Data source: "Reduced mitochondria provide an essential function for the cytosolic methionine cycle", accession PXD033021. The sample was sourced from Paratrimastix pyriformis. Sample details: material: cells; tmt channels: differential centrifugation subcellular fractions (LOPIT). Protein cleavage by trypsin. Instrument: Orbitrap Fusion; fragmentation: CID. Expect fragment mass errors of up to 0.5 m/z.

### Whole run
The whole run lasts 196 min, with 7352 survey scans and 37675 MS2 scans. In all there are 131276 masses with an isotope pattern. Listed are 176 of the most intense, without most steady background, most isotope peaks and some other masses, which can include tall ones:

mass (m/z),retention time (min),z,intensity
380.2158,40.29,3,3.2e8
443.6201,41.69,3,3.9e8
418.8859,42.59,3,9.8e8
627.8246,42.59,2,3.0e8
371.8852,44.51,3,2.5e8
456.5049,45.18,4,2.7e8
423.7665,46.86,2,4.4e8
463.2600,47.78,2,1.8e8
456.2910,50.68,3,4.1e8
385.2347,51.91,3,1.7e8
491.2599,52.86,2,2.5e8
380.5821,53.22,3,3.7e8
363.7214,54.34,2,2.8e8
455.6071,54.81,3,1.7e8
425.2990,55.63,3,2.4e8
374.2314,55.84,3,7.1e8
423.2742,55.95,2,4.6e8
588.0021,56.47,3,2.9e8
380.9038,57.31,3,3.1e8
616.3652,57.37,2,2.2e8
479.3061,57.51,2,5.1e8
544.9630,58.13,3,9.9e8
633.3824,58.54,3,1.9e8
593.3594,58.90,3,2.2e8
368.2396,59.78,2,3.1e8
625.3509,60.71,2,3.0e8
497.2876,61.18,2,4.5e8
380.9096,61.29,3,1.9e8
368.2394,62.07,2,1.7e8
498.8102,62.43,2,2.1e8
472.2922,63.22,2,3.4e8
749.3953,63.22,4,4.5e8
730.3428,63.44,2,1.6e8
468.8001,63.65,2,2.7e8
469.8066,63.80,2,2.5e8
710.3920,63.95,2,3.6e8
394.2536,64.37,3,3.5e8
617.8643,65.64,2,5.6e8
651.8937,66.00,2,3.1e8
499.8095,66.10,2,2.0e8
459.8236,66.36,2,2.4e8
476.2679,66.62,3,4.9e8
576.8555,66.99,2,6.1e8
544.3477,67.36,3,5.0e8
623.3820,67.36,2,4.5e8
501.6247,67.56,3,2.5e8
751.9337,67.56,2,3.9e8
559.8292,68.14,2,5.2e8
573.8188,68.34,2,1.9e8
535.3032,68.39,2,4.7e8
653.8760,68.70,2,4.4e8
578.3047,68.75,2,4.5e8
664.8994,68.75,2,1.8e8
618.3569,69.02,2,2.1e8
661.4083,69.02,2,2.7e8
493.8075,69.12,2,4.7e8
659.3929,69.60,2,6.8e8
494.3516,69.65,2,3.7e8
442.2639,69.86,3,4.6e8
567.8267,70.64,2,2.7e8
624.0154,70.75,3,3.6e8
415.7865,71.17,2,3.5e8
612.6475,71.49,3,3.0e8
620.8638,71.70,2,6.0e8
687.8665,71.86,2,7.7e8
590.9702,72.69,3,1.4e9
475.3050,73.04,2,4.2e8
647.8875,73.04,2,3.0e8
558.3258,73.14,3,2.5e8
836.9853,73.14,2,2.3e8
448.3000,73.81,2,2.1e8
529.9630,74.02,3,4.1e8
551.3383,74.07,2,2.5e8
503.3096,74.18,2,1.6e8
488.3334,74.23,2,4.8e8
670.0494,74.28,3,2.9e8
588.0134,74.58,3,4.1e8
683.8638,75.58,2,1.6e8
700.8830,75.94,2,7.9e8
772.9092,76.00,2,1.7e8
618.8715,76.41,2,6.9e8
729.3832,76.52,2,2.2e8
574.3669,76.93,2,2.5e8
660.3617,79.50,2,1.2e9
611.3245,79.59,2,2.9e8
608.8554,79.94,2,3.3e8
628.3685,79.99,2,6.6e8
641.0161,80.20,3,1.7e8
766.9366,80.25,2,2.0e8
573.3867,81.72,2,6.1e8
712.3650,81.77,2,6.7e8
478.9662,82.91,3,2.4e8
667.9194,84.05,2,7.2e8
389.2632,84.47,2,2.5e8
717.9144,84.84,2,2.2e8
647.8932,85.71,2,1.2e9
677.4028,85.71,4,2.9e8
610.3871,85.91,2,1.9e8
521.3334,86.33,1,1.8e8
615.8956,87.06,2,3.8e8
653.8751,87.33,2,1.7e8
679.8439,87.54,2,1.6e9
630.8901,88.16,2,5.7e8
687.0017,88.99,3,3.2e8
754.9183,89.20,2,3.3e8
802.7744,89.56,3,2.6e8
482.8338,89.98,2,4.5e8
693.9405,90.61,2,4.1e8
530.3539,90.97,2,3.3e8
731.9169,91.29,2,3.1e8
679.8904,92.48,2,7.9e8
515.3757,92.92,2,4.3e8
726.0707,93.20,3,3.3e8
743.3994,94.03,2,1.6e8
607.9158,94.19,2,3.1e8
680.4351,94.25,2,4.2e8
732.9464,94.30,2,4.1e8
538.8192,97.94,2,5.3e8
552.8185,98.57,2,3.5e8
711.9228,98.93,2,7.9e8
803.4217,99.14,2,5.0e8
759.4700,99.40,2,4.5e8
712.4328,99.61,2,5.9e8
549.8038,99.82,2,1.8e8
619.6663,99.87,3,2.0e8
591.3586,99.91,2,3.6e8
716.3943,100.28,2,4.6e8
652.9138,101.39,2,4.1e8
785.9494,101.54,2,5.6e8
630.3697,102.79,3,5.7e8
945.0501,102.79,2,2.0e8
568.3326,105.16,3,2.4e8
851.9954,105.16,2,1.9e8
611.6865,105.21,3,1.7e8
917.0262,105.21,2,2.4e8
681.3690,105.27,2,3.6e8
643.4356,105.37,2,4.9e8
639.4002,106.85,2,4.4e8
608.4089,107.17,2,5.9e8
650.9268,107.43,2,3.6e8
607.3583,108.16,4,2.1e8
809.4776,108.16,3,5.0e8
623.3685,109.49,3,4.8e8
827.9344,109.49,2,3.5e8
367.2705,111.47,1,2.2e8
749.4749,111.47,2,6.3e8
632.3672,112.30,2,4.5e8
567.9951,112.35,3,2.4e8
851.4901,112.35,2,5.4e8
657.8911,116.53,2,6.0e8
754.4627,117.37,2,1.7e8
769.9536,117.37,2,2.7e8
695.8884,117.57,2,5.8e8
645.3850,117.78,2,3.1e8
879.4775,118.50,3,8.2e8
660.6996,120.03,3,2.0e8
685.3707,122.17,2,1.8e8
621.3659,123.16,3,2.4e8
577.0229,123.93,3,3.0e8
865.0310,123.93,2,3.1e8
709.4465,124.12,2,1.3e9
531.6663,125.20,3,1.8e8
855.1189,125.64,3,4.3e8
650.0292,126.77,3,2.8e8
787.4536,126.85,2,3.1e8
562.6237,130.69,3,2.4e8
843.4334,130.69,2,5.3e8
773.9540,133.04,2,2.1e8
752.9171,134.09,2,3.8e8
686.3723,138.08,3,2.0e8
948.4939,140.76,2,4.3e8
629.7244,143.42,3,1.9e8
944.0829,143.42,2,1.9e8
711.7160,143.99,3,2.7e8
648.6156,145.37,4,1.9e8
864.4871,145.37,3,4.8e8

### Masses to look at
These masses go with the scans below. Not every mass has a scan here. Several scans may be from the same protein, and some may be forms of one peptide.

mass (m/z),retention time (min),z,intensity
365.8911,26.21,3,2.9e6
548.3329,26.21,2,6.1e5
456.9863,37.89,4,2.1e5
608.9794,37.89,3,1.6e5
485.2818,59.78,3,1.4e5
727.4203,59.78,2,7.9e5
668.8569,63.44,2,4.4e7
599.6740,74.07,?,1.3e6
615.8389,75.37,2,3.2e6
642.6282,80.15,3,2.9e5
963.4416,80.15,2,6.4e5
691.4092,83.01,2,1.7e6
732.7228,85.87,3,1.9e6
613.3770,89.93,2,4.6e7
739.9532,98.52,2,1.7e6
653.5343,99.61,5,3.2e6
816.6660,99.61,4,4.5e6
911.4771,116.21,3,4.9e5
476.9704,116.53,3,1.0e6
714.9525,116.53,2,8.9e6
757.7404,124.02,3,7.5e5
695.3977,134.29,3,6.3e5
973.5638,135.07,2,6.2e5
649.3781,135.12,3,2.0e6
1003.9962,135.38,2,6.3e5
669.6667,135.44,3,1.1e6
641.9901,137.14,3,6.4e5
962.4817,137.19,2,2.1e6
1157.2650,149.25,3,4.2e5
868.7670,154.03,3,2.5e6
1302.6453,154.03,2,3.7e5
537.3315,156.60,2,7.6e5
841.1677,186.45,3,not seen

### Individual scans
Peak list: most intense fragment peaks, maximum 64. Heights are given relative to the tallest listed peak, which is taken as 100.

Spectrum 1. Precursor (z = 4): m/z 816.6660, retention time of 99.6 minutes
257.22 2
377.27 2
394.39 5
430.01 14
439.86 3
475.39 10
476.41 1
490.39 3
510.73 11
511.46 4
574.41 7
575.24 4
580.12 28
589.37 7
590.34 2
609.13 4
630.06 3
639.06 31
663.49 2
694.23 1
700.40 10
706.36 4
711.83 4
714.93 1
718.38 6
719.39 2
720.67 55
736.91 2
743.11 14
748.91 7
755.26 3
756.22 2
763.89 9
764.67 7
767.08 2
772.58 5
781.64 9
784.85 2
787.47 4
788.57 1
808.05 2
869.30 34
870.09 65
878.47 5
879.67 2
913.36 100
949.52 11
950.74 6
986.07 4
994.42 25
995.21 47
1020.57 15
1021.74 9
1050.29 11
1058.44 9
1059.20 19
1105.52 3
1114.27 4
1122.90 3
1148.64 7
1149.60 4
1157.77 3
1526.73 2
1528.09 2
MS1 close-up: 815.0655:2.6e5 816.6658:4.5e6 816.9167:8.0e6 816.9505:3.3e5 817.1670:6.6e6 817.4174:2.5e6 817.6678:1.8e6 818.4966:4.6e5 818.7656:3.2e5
First choice: [TMT6plex]-FLVEC[Carbamidomethyl]AAQQYSPPDEAIETESHK[TMT6plex]R (confidence 0.99)
Labelled peaks:
| m/z | ion |
|---|---|
| 913.36 | y14++ |
| 720.67 | b10++ |
| 869.30 | y13++ |
| 639.06 | b9++ |
| 580.12 | y13+++ |
| 994.42 | y15++ |
| 1020.57 | b7 |
| 743.11 | y17-H2O+++ or y17-NH3+++ |
| 510.73 | b7++ |
| 949.52 | b6 |
| 475.39 | b6++ |
| 1058.44 | y16++ |
| 1021.74 | b7 iso1 |
| 589.37 | b3 |
| 748.91 | y17+++ |
| 1148.64 | b8 |
| 718.38 | b4 |
| 878.47 | b5 |
| 1149.60 | b8 iso1 |
| 609.13 | y14+++ |
| 1122.90 | y17++ |
| 490.39 | b2 |
| 1526.73 | b11 |
| 879.67 | b5 iso1 |
| 377.27 | b1 |
| 590.34 | b3 iso1 |
| 719.39 | b4 iso1 |

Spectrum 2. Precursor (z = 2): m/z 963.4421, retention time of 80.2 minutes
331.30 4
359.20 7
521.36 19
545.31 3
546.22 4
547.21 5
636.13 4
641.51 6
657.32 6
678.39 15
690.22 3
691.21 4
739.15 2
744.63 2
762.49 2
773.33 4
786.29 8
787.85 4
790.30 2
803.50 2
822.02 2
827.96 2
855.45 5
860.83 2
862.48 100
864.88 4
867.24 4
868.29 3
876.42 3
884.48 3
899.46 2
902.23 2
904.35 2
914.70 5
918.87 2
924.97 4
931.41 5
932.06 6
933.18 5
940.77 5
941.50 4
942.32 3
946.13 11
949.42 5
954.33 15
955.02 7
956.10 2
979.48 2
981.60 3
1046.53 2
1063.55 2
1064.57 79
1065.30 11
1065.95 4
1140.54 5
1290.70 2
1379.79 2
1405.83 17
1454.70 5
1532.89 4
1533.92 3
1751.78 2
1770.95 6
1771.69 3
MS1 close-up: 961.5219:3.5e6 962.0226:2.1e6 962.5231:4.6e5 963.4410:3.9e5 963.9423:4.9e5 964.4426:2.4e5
First choice: [TMT6plex]-ELGQEYDPEDSQMR (confidence 0.99)
Labelled peaks:
| m/z | ion |
|---|---|
| 862.48 | y7 |
| 1064.57 | b7 |
| 521.36 | y4 |
| 1405.83 | b10 |
| 954.33 | p-H2O++ |
| 786.29 | b5 |
| 359.20 | b1 |
| 657.32 | b4 |
| 1140.54 | y9 |
| 949.42 | b6 |
| 1454.70 | y12 |
| 931.41 | b6-H2O |
| 331.30 | a1 |
| 1751.78 | b13 |
| 1046.53 | b7-H2O |
| 1290.70 | b9 |

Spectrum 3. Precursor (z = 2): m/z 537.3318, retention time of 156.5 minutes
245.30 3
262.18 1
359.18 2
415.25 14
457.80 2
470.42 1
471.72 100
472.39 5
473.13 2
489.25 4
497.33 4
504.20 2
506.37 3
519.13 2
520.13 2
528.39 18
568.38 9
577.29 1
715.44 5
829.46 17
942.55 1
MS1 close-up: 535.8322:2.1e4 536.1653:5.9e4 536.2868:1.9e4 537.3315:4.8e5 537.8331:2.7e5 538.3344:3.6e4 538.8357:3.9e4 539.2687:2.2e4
First choice: [TMT6plex]-GPIAFNLL (confidence 0.99)
Labelled peaks:
| m/z | ion |
|---|---|
| 528.39 | p-H2O++ |
| 829.46 | b6 |
| 568.38 | b4 |
| 715.44 | b5 |
| 497.33 | b3 |
| 489.25 | y4-NH3 |
| 245.30 | y2 |
| 506.37 | y4 |
| 359.18 | y3 |
| 942.55 | b7 |

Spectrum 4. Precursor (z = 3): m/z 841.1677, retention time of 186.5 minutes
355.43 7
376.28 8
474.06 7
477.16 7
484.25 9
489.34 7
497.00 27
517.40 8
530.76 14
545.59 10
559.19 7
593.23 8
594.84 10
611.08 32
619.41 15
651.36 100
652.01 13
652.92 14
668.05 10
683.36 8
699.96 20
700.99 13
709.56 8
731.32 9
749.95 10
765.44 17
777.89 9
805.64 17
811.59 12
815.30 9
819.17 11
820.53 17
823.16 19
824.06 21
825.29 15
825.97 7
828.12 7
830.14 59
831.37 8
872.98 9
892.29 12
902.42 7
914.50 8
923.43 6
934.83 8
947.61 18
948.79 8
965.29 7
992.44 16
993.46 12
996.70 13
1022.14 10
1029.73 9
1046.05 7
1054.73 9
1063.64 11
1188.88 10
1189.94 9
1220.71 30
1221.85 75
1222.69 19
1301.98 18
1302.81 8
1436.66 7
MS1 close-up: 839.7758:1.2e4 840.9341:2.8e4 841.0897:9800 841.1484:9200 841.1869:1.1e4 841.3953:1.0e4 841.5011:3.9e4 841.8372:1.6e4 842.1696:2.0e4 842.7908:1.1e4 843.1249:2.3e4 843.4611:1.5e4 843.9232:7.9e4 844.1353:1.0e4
First choice: [TMT6plex]-YLLSIGALQLPMPLSAFTK[TMT6plex] (confidence 0.99)
Labelled peaks:
| m/z | ion |
|---|---|
| 651.36 | b10++ |
| 611.08 | y9++ |
| 1220.71 | y9 |
| 497.00 | y7++ |
| 699.96 | b11++ |
| 947.61 | b7 |
| 765.44 | b12++ or y5-NH3 |
| 619.41 | b3 |
| 594.84 | b9++ |
| 731.32 | y11++ |
| 914.50 | b15++ |
| 376.28 | y1 |
| 948.79 | b7 iso1 |
| 489.34 | b2-NH3 |

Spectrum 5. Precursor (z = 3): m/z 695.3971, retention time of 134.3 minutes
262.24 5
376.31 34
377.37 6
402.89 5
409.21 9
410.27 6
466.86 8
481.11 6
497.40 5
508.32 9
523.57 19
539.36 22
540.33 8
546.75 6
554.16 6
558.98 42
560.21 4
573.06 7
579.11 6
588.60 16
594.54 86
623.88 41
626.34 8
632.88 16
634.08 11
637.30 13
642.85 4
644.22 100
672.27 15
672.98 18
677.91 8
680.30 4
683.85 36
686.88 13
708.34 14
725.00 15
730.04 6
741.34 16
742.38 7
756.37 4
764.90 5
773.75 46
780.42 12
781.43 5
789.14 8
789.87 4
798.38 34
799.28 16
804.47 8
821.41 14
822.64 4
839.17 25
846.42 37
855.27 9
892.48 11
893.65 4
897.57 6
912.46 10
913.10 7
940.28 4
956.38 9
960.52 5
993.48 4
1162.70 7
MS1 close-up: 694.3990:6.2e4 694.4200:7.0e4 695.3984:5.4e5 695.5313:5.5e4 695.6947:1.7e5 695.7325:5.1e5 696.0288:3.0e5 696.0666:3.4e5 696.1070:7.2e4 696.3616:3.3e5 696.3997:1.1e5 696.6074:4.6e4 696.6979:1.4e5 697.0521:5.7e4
First choice: [TMT6plex]-YVQQALLAAVGDSYK[TMT6plex] (confidence 0.99)
Labelled peaks:
| m/z | ion |
|---|---|
| 644.22 | b10++ |
| 594.54 | b9++ |
| 773.75 | b13++ |
| 558.98 | b8++ |
| 846.42 | y14++ |
| 376.31 | y1 |
| 798.38 | y5 |
| 539.36 | y2 |
| 523.57 | b7++ |
| 741.34 | y4 |
| 799.28 | y5 iso1 |
| 672.27 | b11++ |
| 780.42 | y5-H2O |
| 855.27 | b14++ |
| 626.34 | y3 |
| 540.33 | y2 iso1 |
| 742.38 | y4 iso1 |
| 897.57 | y6 |
| 377.37 | y1 iso1 |
| 730.04 | b12++ |

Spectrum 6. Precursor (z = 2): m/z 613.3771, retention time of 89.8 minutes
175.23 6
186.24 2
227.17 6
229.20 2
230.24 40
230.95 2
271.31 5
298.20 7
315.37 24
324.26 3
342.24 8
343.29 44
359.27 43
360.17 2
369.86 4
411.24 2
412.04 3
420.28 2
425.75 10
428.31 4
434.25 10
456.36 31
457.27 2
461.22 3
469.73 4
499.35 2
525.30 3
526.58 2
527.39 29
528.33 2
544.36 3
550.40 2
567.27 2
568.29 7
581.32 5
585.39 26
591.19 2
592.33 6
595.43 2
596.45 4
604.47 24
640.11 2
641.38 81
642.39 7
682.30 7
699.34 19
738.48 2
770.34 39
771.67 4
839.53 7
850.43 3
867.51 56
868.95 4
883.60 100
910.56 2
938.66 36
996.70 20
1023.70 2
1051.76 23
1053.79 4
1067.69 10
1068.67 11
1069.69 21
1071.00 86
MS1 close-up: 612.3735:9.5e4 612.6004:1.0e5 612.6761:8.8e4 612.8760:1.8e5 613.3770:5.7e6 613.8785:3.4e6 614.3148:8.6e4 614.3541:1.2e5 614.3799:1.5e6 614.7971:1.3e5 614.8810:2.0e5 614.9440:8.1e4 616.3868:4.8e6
First choice: [TMT6plex]-ILANPEALR (confidence 0.99)
Labelled peaks:
| m/z | ion |
|---|---|
| 883.60 | y8 |
| 641.38 | b4 |
| 867.51 | b6 |
| 343.29 | b1 |
| 359.27 | y3 |
| 770.34 | y7 |
| 938.66 | b7 |
| 456.36 | b2 |
| 527.39 | b3 |
| 585.39 | y5 |
| 604.47 | p-H2O++ |
| 315.37 | a1 |
| 1051.76 | b8 |
| 699.34 | y6 |
| 342.24 | y3-NH3 |
| 642.39 | b4 iso1 |
| 839.53 | a6 |
| 682.30 | y6-NH3 |
| 568.29 | y5-NH3 |
| 175.23 | y1 |
| 428.31 | a2 |
| 850.43 | b6-NH3 |
| 499.35 | a3 |
| 738.48 | b5 |
| 1023.70 | a8 |
| 360.17 | y3 iso1 |
| 567.27 | y5-H2O |
| 528.33 | b3 iso1 |
| 457.27 | b2 iso1 |

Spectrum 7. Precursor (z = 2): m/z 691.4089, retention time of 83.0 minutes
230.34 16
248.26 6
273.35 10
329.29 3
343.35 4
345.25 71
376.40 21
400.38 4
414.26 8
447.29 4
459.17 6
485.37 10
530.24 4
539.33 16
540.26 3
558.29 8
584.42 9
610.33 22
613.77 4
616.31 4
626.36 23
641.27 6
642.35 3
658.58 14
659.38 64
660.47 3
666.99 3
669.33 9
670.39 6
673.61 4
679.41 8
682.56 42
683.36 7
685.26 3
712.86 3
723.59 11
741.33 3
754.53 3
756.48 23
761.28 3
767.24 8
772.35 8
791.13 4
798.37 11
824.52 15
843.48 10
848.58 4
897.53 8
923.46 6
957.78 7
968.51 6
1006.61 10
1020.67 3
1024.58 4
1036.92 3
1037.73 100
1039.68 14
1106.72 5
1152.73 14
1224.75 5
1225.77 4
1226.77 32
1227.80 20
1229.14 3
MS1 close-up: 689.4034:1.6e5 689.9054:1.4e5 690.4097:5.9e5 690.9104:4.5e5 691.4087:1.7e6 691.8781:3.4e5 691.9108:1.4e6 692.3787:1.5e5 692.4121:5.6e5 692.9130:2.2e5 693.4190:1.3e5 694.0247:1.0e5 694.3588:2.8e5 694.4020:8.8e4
Relative to scan 5, this peptide measures about 702.37 Da lighter. The peaks in common include scan 5's y1, y2, y3, y4, y5 and y6.
First choice: [TMT6plex]-LAAVGDSYK[TMT6plex] (confidence 0.99)
Labelled peaks:
| m/z | ion |
|---|---|
| 682.56 | p-H2O++ |
| 756.48 | b6 |
| 626.36 | y3 |
| 376.40 | y1 |
| 539.33 | y2 |
| 1039.68 | y8 |
| 798.37 | y5 |
| 1006.61 | b8 |
| 485.37 | b3 |
| 843.48 | b7 |
| 584.42 | b4 |
| 897.53 | y6 |
| 414.26 | b2 |
| 968.51 | y7 |
| 343.35 | b1 |
| 741.33 | y4 |
| 540.26 | y2 iso1 |

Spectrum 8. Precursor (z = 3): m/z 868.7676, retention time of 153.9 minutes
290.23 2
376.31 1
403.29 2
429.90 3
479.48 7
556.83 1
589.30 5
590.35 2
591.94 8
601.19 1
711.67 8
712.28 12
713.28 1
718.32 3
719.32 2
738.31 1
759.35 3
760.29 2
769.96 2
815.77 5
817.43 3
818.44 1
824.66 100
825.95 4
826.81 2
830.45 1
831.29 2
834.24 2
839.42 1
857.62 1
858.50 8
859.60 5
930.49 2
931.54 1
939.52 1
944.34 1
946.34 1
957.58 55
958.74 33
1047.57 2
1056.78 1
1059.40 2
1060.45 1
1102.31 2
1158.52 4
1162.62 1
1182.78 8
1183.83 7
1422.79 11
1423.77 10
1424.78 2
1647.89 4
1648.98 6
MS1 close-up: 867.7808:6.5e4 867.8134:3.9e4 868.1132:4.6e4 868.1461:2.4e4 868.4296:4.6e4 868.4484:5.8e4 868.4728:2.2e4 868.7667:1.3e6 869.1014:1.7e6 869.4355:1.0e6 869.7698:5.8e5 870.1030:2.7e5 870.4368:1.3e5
First choice: [TMT6plex]-WVDEVVPGAPYDTEVEWLDR (confidence 0.99)
Labelled peaks:
| m/z | ion |
|---|---|
| 824.66 | y14++ |
| 957.58 | b6 |
| 958.74 | b6 iso1 |
| 712.28 | y11++ |
| 1422.79 | y11 |
| 1423.77 | y11 iso1 |
| 591.94 | b9++ |
| 858.50 | b5 |
| 1182.78 | b9 |
| 1183.83 | b9 iso1 |
| 479.48 | b6++ |
| 859.60 | b5 iso1 |
| 589.30 | y4 |
| 1158.52 | b18++ |
| 1647.89 | y14 |
| 817.43 | y6 |
| 759.35 | b4 |
| 718.32 | y5 |
| 429.90 | b5++ |
| 590.35 | y4 iso1 |
| 760.29 | b4 iso1 |
| 719.32 | y5 iso1 |
| 818.44 | y6 iso1 |

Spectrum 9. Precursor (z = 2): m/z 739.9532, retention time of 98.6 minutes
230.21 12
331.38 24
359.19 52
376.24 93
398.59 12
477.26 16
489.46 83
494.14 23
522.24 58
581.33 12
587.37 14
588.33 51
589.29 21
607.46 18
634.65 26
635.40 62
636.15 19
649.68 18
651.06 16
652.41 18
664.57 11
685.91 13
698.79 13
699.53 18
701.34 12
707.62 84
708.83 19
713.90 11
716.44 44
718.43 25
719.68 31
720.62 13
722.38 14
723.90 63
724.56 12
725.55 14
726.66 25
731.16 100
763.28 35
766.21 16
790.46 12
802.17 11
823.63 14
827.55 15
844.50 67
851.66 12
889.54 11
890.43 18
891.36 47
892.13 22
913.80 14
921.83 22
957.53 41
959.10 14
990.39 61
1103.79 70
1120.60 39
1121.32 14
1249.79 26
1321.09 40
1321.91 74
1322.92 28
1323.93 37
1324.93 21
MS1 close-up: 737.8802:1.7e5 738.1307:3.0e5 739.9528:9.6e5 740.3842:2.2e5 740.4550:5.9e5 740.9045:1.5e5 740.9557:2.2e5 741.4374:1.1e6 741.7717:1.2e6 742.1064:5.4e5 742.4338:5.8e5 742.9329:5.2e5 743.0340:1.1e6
First choice: [TMT6plex]-EYIQQVLK[TMT6plex] (confidence 0.99)
Labelled peaks:
| m/z | ion |
|---|---|
| 731.16 | p-H2O++ |
| 376.24 | y1 |
| 489.46 | y2 |
| 1103.79 | b7 |
| 844.50 | y5 |
| 635.40 | b3 |
| 990.39 | b6 |
| 522.24 | b2 |
| 359.19 | b1 |
| 588.33 | y3 |
| 891.36 | b5 |
| 716.44 | y4 |
| 957.53 | y6 |
| 1120.60 | y7 |
| 763.28 | b4 |
| 494.14 | a2 |
| 589.29 | y3 iso1 |
| 607.46 | a3 |
| 827.55 | y5-NH3 |

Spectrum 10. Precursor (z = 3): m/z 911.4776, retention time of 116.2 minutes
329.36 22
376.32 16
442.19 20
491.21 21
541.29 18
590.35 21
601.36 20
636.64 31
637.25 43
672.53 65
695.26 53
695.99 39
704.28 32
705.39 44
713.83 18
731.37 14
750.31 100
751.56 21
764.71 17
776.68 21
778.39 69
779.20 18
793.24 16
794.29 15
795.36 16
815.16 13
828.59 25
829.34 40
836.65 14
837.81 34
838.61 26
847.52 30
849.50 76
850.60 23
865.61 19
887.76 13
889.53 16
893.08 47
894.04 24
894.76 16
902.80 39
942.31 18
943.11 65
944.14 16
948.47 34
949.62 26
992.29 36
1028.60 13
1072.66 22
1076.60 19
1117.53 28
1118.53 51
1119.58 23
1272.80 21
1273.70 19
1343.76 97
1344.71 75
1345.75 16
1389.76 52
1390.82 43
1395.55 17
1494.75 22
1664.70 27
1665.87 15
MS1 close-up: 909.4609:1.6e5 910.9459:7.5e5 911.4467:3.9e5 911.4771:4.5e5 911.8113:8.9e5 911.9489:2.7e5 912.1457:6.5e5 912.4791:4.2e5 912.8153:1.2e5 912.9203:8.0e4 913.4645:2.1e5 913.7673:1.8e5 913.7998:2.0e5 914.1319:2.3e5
First choice: [TMT6plex]-QASPYAGPAEAAPC[Carbamidomethyl]AIVVC[Carbamidomethyl]VDK[TMT6plex] (confidence 0.99)
Labelled peaks:
| m/z | ion |
|---|---|
| 750.31 | y4 |
| 1343.76 | b12 |
| 849.50 | y5 |
| 1344.71 | b12 iso1 |
| 672.53 | b12++ |
| 1389.76 | y10 |
| 893.08 | b16++ |
| 637.25 | b11++ |
| 1390.82 | y10 iso1 |
| 992.29 | b18++ |
| 948.47 | y6 |
| 847.52 | b6 |
| 949.62 | y6 iso1 |
| 850.60 | y5 iso1 |
| 1072.66 | b9 |
| 1272.80 | b11 |
| 590.35 | y3 |
| 491.21 | y2 |
| 601.36 | b10++ |
| 1273.70 | b11 iso1 |
| 942.31 | b17++ |
| 376.32 | y1 |
| 731.37 | y11++ |
| 836.65 | b15++ |

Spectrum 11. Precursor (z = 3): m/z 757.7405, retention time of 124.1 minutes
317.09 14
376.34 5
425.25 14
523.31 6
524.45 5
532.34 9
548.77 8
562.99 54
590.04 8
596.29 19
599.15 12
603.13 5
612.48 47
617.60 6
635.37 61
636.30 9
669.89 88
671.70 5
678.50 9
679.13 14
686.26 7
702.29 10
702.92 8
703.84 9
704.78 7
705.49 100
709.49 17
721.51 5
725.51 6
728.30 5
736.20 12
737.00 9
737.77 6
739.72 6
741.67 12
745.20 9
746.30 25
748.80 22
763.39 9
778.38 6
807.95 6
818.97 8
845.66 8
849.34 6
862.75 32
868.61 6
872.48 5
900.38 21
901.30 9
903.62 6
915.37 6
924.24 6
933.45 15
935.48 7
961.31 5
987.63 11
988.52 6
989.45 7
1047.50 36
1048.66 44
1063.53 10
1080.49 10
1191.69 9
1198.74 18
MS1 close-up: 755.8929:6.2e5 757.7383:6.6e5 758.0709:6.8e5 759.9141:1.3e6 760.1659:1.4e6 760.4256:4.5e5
First choice: [TMT6plex]-QIQETAYQFAVQPLSYR (confidence 0.99)
Labelled peaks:
| m/z | ion |
|---|---|
| 705.49 | b10++ |
| 669.89 | b9++ |
| 635.37 | y5 |
| 1048.66 | b16++ |
| 862.75 | y7 |
| 900.38 | b6 |
| 933.45 | y8 |
| 425.25 | y3 |
| 599.15 | b3 |
| 1080.49 | y9 |
| 1063.53 | b7 |
| 763.39 | y6 |
| 901.30 | b6 iso1 |
| 636.30 | y5 iso1 |
| 1191.69 | b8 |
| 818.97 | b12++ |
| 686.26 | y11++ |
| 924.24 | b14++ |
| 872.48 | a6 |
| 728.30 | b4 |

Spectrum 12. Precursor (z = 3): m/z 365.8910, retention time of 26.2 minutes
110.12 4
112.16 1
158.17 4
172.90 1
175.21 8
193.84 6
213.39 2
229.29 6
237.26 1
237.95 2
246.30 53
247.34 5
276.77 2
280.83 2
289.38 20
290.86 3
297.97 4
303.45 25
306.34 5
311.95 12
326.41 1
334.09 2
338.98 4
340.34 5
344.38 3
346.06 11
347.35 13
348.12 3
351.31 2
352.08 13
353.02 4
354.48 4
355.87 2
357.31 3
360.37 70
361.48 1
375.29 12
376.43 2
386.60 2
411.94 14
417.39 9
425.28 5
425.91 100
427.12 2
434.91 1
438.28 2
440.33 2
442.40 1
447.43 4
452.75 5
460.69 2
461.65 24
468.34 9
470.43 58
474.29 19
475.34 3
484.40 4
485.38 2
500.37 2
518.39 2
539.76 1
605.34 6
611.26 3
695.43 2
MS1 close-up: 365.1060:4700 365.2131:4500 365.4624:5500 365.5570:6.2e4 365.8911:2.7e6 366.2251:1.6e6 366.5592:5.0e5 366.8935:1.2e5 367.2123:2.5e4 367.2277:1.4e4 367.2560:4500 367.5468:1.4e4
First choice: [TMT6plex]-RVHVEAR (confidence 0.99)
Labelled peaks:
| m/z | ion |
|---|---|
| 425.91 | b5++ |
| 360.37 | p-H2O+++ |
| 246.30 | y2 |
| 461.65 | b6++ |
| 474.29 | y4 |
| 375.29 | y3 |
| 311.95 | b3++ |
| 468.34 | b2-NH3 |
| 175.21 | y1 |
| 306.34 | y5++ |
| 110.12 | H immonium |
| 158.17 | y1-NH3 |
| 611.26 | y5 |
| 475.34 | y4 iso1 |
| 357.31 | y3-H2O |
| 355.87 | y6++ |
| 376.43 | y3 iso1 |

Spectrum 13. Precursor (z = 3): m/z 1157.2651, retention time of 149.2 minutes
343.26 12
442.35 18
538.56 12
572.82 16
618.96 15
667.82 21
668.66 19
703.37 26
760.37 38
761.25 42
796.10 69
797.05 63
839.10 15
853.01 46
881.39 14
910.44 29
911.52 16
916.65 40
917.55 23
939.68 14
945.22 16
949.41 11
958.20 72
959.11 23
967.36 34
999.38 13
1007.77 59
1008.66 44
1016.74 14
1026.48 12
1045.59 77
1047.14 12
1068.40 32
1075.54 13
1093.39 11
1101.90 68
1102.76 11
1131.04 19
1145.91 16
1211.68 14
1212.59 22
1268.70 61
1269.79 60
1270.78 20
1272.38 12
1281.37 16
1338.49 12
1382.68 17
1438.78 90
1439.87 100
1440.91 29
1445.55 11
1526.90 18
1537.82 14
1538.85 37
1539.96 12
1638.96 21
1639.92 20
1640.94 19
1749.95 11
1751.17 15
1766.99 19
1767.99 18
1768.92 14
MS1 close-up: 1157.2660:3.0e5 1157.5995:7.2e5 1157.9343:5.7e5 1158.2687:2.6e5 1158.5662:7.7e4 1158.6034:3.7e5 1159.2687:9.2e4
First choice: [TMT6plex]-IVPVNEGHC[Carbamidomethyl]VANAIQTVGLGGEDLTNYLMR (confidence 0.99)
Labelled peaks:
| m/z | ion |
|---|---|
| 1439.87 | y13 iso1 |
| 1438.78 | y13 |
| 958.20 | b16-H2O++ |
| 796.10 | b13++ |
| 1101.90 | b19++ |
| 1268.70 | y11 |
| 1269.79 | y11 iso1 |
| 1007.77 | b17-H2O++ |
| 916.65 | b15++ |
| 760.37 | b12++ |
| 967.36 | b16++ |
| 1068.40 | y20++ |
| 910.44 | y7 |
| 703.37 | b11++ |
| 1638.96 | y15 |
| 667.82 | b10++ |
| 1639.92 | y15 iso1 |
| 1766.99 | y16 |
| 442.35 | b2 |
| 1767.99 | y16 iso1 |
| 911.52 | y7 iso1 |
| 945.22 | y26+++ |
| 1211.68 | y10 |
| 1537.82 | y14 |
| 1016.74 | b17++ |
| 1075.54 | b8 |
| 343.26 | b1 |
| 538.56 | b8++ |
| 1749.95 | y16-NH3 |

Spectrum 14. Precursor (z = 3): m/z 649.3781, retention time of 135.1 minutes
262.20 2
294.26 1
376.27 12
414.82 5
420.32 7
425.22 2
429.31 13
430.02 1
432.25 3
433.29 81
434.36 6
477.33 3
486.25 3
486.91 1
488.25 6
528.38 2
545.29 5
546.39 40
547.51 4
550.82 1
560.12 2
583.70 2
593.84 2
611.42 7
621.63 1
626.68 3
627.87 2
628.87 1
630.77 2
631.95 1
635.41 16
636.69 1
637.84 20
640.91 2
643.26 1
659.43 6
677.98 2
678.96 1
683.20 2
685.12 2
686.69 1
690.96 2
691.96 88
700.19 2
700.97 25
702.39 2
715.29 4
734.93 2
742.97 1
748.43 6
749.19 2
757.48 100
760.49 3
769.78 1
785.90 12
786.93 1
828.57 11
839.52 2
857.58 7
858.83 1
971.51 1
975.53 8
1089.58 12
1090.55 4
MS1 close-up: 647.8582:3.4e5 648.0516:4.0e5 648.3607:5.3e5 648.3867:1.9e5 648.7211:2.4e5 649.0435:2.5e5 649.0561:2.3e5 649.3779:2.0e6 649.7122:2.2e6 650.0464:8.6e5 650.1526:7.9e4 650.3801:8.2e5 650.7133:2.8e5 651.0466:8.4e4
First choice: [TMT6plex]-C[Carbamidomethyl]PEVLFNPTLIGK[TMT6plex] (confidence 0.99)
Labelled peaks:
| m/z | ion |
|---|---|
| 757.48 | b11++ |
| 691.96 | b10-H2O++ |
| 433.29 | y2 |
| 546.39 | y3 |
| 700.97 | b10++ |
| 635.41 | b9-H2O++ |
| 429.31 | y6++ |
| 1089.58 | b7 |
| 376.27 | y1 |
| 785.90 | b12++ |
| 828.57 | b5 |
| 975.53 | b6 |
| 857.58 | y6 |
| 420.32 | y6-H2O++ |
| 488.25 | b6++ |
| 748.43 | b11-H2O++ |
| 434.36 | y2 iso1 |
| 659.43 | y4 |
| 545.29 | b7++ |
| 1090.55 | b7 iso1 |
| 715.29 | b4 |
| 547.51 | y3 iso1 |
| 486.25 | y7++ |
| 760.49 | y5 |
| 477.33 | y7-H2O++ |

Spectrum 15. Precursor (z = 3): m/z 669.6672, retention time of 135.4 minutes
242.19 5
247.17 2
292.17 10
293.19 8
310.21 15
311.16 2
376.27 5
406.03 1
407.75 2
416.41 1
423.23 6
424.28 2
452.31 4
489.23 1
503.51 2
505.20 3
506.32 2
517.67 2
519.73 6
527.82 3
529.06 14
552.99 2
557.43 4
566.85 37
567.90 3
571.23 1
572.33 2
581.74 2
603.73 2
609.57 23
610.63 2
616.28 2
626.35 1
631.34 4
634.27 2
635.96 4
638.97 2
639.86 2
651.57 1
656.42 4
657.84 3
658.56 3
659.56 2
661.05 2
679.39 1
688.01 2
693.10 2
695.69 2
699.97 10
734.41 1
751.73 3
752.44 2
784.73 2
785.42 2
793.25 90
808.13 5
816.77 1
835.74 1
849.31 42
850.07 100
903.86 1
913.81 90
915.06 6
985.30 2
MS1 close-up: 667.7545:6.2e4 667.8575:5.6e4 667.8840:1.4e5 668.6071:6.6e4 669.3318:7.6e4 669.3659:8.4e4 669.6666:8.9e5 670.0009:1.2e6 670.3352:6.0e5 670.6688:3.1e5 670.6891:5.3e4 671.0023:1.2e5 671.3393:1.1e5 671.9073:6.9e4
First choice: [TMT6plex]-DASISEAMVHQWIQY (confidence 0.99)
Labelled peaks:
| m/z | ion |
|---|---|
| 793.25 | b12++ |
| 913.81 | b14++ |
| 849.31 | b13++ |
| 609.57 | y4 |
| 310.21 | y2 |
| 292.17 | y2-H2O |
| 699.97 | b11++ |
| 423.23 | y3 |
| 635.96 | b10++ |
| 452.31 | b7++ |
| 424.28 | y3 iso1 |
| 610.63 | y4 iso1 |

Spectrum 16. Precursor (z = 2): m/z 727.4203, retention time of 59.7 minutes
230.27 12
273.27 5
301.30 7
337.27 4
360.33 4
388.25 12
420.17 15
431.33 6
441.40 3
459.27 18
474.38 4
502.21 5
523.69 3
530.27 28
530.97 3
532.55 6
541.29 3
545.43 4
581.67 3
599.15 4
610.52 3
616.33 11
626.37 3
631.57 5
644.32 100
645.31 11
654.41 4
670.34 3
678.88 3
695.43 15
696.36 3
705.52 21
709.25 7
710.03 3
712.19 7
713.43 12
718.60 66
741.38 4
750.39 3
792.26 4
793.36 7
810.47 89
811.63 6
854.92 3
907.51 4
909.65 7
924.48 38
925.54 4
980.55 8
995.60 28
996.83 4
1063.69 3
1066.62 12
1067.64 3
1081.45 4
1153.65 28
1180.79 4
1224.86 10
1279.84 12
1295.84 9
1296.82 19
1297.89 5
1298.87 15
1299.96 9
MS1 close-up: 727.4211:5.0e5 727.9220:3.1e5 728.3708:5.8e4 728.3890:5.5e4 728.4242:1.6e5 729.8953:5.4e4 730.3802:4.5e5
First choice: [TMT6plex]-ASAANPPAATVVR (confidence 0.99)
Labelled peaks:
| m/z | ion |
|---|---|
| 644.32 | b5 |
| 810.47 | y8 |
| 718.60 | p-H2O++ |
| 924.48 | y9 |
| 530.27 | b4 |
| 995.60 | y10 |
| 1153.65 | y12 |
| 459.27 | b3 |
| 695.43 | y7-H2O |
| 713.43 | y7 |
| 1279.84 | b12 |
| 1066.62 | y11 |
| 388.25 | b2 |
| 616.33 | y6 or a5 |
| 645.31 | b5 iso1 |
| 980.55 | b9 |
| 301.30 | b1 |
| 909.65 | b8 |
| 431.33 | a3 |
| 811.63 | y8 iso1 |
| 273.27 | a1 |
| 741.38 | b6 |
| 1081.45 | b10 |
| 907.51 | y9-NH3 |
| 545.43 | y5 |
| 925.54 | y9 iso1 |
| 474.38 | y4 |
| 360.33 | a2 |
| 1180.79 | b11 |
| 626.37 | b5-H2O |
| 441.40 | b3-H2O |
| 1067.64 | y11 iso1 |
| 1063.69 | b10-H2O |

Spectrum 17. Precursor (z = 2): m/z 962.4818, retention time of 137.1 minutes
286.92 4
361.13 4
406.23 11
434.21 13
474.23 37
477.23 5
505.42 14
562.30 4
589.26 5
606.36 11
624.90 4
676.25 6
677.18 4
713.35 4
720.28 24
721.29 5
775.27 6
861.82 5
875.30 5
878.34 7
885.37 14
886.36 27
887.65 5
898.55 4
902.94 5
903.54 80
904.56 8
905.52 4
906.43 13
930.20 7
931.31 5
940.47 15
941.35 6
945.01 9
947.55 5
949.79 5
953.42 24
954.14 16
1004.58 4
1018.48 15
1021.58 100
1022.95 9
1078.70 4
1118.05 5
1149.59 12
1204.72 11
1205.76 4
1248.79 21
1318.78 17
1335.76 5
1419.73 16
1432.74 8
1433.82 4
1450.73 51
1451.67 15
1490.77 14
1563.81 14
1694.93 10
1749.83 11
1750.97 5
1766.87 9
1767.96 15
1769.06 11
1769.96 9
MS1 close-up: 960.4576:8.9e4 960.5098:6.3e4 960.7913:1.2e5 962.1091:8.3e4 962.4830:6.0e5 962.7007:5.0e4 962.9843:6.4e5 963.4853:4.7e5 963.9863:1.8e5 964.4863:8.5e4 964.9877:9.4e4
First choice: [TMT6plex]-GFATNWDQVSDIWR (confidence 0.99)
Labelled peaks:
| m/z | ion |
|---|---|
| 1021.58 | b7 |
| 903.54 | y7 |
| 1450.73 | b11 |
| 474.23 | y3 |
| 886.36 | y7-NH3 |
| 953.42 | p-H2O++ |
| 720.28 | b5 |
| 1248.79 | b9 |
| 1318.78 | y10 |
| 1419.73 | y11 |
| 1018.48 | y8 |
| 1451.67 | b11 iso1 |
| 505.42 | b3 |
| 885.37 | y7-H2O |
| 1563.81 | b12 |
| 1490.77 | y12 |
| 434.21 | b2 |
| 906.43 | b6 |
| 1149.59 | b8 |
| 1749.83 | b13 |
| 1204.72 | y9 |
| 406.23 | a2 |
| 606.36 | b4 |
| 904.56 | y7 iso1 |
| 1432.74 | b11-H2O |
| 878.34 | a6 |
| 775.27 | y6 |
| 676.25 | y5 |
| 589.26 | y4 |
| 1335.76 | b10 |
| 477.23 | a3 |
| 1750.97 | b13 iso1 |
| 721.29 | b5 iso1 |
| 1004.58 | b7-NH3 |
| 1205.76 | y9 iso1 |
| 361.13 | y2 |

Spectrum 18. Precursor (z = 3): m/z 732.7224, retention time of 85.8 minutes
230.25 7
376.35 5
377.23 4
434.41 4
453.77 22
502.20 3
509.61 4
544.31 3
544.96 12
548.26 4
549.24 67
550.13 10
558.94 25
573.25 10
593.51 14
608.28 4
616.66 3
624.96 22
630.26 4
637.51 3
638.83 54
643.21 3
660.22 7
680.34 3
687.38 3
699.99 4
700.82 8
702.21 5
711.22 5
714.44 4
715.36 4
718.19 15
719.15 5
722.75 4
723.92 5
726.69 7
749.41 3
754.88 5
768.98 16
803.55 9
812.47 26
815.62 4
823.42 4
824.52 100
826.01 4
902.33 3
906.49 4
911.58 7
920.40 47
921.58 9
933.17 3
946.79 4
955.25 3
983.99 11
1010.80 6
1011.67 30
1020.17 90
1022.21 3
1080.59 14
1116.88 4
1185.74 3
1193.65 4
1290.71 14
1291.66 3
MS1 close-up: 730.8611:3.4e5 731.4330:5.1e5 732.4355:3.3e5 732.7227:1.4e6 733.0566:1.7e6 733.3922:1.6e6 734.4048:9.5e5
First choice: [TMT6plex]-GFDK[TMT6plex]PLC[Carbamidomethyl]PYSPTAER (confidence 0.99)
Labelled peaks:
| m/z | ion |
|---|---|
| 824.52 | y12++ |
| 549.24 | b3 |
| 638.83 | b7++ |
| 920.40 | y8 |
| 1011.67 | b14++ |
| 812.47 | b10++ |
| 558.94 | b6++ |
| 453.77 | b4++ |
| 768.98 | b9++ |
| 1290.71 | y11 |
| 1080.59 | y9 |
| 550.13 | b3 iso1 |
| 573.25 | y5 |
| 803.55 | b10-H2O++ |
| 921.58 | y8 iso1 |
| 911.58 | b12++ |
| 660.22 | y6 |
| 823.42 | y7 |
| 906.49 | b4 |
| 1193.65 | y10 |
| 1291.66 | y11 iso1 |
| 687.38 | b8++ |

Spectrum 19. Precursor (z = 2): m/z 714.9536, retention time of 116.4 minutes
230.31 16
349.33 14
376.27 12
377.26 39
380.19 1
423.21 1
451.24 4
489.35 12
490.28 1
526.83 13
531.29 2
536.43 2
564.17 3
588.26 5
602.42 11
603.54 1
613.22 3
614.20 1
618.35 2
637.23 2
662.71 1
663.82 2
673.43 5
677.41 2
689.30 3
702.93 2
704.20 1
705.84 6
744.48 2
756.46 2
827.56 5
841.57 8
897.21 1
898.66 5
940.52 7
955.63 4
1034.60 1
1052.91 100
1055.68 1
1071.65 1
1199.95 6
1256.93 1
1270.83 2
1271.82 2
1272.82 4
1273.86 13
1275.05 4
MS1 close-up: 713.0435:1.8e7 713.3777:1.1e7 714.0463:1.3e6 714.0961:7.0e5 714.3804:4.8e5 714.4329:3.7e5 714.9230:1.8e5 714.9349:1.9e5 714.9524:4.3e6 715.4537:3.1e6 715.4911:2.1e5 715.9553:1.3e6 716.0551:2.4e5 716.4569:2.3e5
First choice: [TMT6plex]-FPGGPAALLK[TMT6plex] (confidence 0.99)
Labelled peaks:
| m/z | ion |
|---|---|
| 1052.91 | y9 |
| 377.26 | b1 |
| 349.33 | a1 |
| 526.83 | y9++ |
| 489.35 | y2 |
| 376.27 | y1 |
| 602.42 | y3 |
| 841.57 | y6 |
| 940.52 | b8 |
| 588.26 | b4 |
| 898.66 | y7 |
| 827.56 | b7 |
| 673.43 | y4 |
| 955.63 | y8 |
| 756.46 | b6 |
| 531.29 | b3 |
| 490.28 | y2 iso1 |
| 603.54 | y3 iso1 |

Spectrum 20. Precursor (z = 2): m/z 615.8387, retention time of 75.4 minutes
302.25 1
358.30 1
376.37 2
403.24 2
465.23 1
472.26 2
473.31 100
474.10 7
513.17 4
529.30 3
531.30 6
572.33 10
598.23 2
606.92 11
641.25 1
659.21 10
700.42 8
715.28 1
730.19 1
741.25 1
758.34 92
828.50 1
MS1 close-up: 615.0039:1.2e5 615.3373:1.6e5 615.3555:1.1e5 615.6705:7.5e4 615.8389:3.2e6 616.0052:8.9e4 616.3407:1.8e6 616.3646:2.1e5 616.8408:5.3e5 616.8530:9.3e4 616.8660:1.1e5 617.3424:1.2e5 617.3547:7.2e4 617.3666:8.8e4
First choice: [Acetyl]-MQTQQVPK[TMT6plex] (confidence 0.99)
Labelled peaks:
| m/z | ion |
|---|---|
| 473.31 | y2 |
| 758.34 | b6 |
| 606.92 | p-H2O++ |
| 572.33 | y3 |
| 659.21 | b5 |
| 700.42 | y4 |
| 531.30 | b4 |
| 513.17 | b4-H2O |
| 529.30 | y7++ |
| 403.24 | b3 |

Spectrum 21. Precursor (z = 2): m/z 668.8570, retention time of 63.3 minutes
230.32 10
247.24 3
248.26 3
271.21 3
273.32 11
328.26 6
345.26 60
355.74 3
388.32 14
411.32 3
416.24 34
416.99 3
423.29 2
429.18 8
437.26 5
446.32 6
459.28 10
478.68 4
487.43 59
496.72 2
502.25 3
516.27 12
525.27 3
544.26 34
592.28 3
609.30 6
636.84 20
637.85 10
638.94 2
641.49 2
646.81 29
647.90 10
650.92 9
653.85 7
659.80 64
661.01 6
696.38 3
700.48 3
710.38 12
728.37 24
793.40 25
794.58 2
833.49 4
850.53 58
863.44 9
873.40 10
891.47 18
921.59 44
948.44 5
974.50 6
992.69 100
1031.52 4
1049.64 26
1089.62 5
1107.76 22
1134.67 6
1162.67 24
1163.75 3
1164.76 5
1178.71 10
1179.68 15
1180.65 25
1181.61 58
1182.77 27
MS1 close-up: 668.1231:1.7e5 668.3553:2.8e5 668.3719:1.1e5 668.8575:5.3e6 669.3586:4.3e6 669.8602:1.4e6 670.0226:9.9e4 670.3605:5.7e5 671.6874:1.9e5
First choice: [TMT6plex]-DAAGPSYTGLR (confidence 0.99)
Labelled peaks:
| m/z | ion |
|---|---|
| 992.69 | y10 |
| 659.80 | p-H2O++ |
| 345.26 | y3 or b1 |
| 487.43 | b3 |
| 850.53 | y8 |
| 921.59 | y9 |
| 544.26 | b4 |
| 416.24 | b2 |
| 1049.64 | b9 |
| 793.40 | y7 |
| 1162.67 | b10 |
| 728.37 | b6 |
| 891.47 | b7 |
| 388.32 | a2 |
| 516.27 | a4 |
| 710.38 | b6-H2O |
| 459.28 | a3 |
| 873.40 | b7-H2O |
| 863.44 | a7 |
| 446.32 | y4 |
| 1134.67 | a10 |
| 328.26 | y3-NH3 |
| 609.30 | y5 |
| 833.49 | y8-NH3 |
| 1031.52 | b9-H2O |
| 1163.75 | b10 iso1 |
| 700.48 | a6 |
| 592.28 | y5-NH3 |
| 271.21 | y2-NH3 |
| 696.38 | y6 |
| 641.49 | b5 |
| 794.58 | y7 iso1 |

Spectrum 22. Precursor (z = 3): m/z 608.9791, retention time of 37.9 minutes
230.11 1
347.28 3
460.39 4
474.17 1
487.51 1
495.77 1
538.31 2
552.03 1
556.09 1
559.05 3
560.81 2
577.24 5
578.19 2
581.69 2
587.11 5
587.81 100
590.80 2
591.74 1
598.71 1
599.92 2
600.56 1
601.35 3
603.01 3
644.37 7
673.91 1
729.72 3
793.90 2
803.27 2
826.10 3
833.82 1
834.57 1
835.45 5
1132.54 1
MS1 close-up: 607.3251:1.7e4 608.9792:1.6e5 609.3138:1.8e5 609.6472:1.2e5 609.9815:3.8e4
First choice: [TMT6plex]-HLGRPEAPAESM[Oxidation]ER (confidence 0.90)
Labelled peaks:
| m/z | ion |
|---|---|
| 644.37 | b10++ |
| 835.45 | y7 |
| 460.39 | b6++ |
| 826.10 | b13++ |
| 347.28 | b4++ |
| 603.01 | p-H2O+++ |
| 538.31 | y4 |
| 1132.54 | y10 |

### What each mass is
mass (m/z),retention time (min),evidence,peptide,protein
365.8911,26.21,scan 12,[TMT6plex]-RVHVEAR,Ankyrin repeat protein (A0ABQ8U654)
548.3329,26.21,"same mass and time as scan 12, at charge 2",[TMT6plex]-RVHVEAR,Ankyrin repeat protein (A0ABQ8U654)
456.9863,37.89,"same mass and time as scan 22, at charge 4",[TMT6plex]-HLGRPEAPAESM[Oxidation]ER,Ankyrin repeat protein (A0ABQ8U654)
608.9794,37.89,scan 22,[TMT6plex]-HLGRPEAPAESM[Oxidation]ER,Ankyrin repeat protein (A0ABQ8U654)
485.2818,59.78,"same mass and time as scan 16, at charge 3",[TMT6plex]-ASAANPPAATVVR,Uncharacterized protein (A0ABQ8UI81)
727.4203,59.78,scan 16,[TMT6plex]-ASAANPPAATVVR,Uncharacterized protein (A0ABQ8UI81)
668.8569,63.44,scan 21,[TMT6plex]-DAAGPSYTGLR,Ankyrin repeat protein (A0ABQ8U654)
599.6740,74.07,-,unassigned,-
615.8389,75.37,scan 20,[Acetyl]-MQTQQVPK[TMT6plex],ethanolamine-phosphate cytidylyltransferase (A0ABQ8URJ4)
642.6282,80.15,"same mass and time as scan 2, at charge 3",[TMT6plex]-ELGQEYDPEDSQMR,Ankyrin repeat protein (A0ABQ8U654)
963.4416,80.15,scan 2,[TMT6plex]-ELGQEYDPEDSQMR,Ankyrin repeat protein (A0ABQ8U654)
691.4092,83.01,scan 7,[TMT6plex]-LAAVGDSYK[TMT6plex],Ankyrin repeat protein (A0ABQ8U654)
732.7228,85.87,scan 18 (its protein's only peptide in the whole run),[TMT6plex]-GFDK[TMT6plex]PLC[Carbamidomethyl]PYSPTAER,Uncharacterized protein (A0ABQ8USP0) (rests on one peptide)
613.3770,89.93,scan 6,[TMT6plex]-ILANPEALR,Ankyrin repeat protein (A0ABQ8U654)
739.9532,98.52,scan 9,[TMT6plex]-EYIQQVLK[TMT6plex],Uncharacterized protein (A0ABQ8UI81)
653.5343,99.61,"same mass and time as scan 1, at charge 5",[TMT6plex]-FLVEC[Carbamidomethyl]AAQQYSPPDEAIETESHK[TMT6plex]R,Ankyrin repeat protein (A0ABQ8U654)
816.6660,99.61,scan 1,[TMT6plex]-FLVEC[Carbamidomethyl]AAQQYSPPDEAIETESHK[TMT6plex]R,Ankyrin repeat protein (A0ABQ8U654)
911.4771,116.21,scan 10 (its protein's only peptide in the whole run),[TMT6plex]-QASPYAGPAEAAPC[Carbamidomethyl]AIVVC[Carbamidomethyl]VDK[TMT6plex],Nitroreductase family protein (A0ABQ8UWU6) (rests on one peptide)
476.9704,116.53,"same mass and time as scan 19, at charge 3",[TMT6plex]-FPGGPAALLK[TMT6plex],Ankyrin repeat protein (A0ABQ8U654)
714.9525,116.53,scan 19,[TMT6plex]-FPGGPAALLK[TMT6plex],Ankyrin repeat protein (A0ABQ8U654)
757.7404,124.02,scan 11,[TMT6plex]-QIQETAYQFAVQPLSYR,Ankyrin repeat protein (A0ABQ8U654)
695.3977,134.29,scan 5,[TMT6plex]-YVQQALLAAVGDSYK[TMT6plex],Ankyrin repeat protein (A0ABQ8U654)
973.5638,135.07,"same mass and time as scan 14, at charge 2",[TMT6plex]-C[Carbamidomethyl]PEVLFNPTLIGK[TMT6plex],Actin (A0ABQ8UP96)
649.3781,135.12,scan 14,[TMT6plex]-C[Carbamidomethyl]PEVLFNPTLIGK[TMT6plex],Actin (A0ABQ8UP96)
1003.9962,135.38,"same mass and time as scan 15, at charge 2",[TMT6plex]-DASISEAMVHQWIQY,Ankyrin repeat protein (A0ABQ8U654)
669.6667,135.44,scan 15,[TMT6plex]-DASISEAMVHQWIQY,Ankyrin repeat protein (A0ABQ8U654)
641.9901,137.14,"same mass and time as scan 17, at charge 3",[TMT6plex]-GFATNWDQVSDIWR,Actin (A0ABQ8UP96)
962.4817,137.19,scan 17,[TMT6plex]-GFATNWDQVSDIWR,Actin (A0ABQ8UP96)
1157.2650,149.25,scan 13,[TMT6plex]-IVPVNEGHC[Carbamidomethyl]VANAIQTVGLGGEDLTNYLMR,Actin (A0ABQ8UP96)
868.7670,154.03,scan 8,[TMT6plex]-WVDEVVPGAPYDTEVEWLDR,ethanolamine-phosphate cytidylyltransferase (A0ABQ8URJ4)
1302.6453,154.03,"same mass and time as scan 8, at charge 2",[TMT6plex]-WVDEVVPGAPYDTEVEWLDR,ethanolamine-phosphate cytidylyltransferase (A0ABQ8URJ4)
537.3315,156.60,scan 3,[TMT6plex]-GPIAFNLL,Ankyrin repeat protein (A0ABQ8U654)
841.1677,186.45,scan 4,[TMT6plex]-YLLSIGALQLPMPLSAFTK[TMT6plex],Ankyrin repeat protein (A0ABQ8U654)

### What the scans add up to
- Scans 1, 2, 3, 4, 5, 6, 7, 11, 12, 15, 19, 21 and 22: 13 peptides of Ankyrin repeat protein (PAPYR_10338, A0ABQ8U654). These scans cover residues 1207-1223, 1308-1331, 1466-1484, 1493-1503, 1567-1575, 1602-1615, 1629-1635, 1657-1670, 1694-1701, 1862-1871 and 2009-2038 of its 2194 residues.
- Scans 8 and 20: 2 peptides of ethanolamine-phosphate cytidylyltransferase (PAPYR_1898, A0ABQ8URJ4). These scans cover residues 1-8 and 74-93 of its 414 residues.
- Scans 9 and 16: 2 peptides of Uncharacterized protein (PAPYR_5221, A0ABQ8UI81). These scans cover residues 7-14 and 494-506 of its 826 residues.
- Scans 13, 14 and 17: 3 peptides of Actin (PAPYR_2869, A0ABQ8UP96). These scans cover residues 62-75, 150-179 and 241-253 of its 359 residues.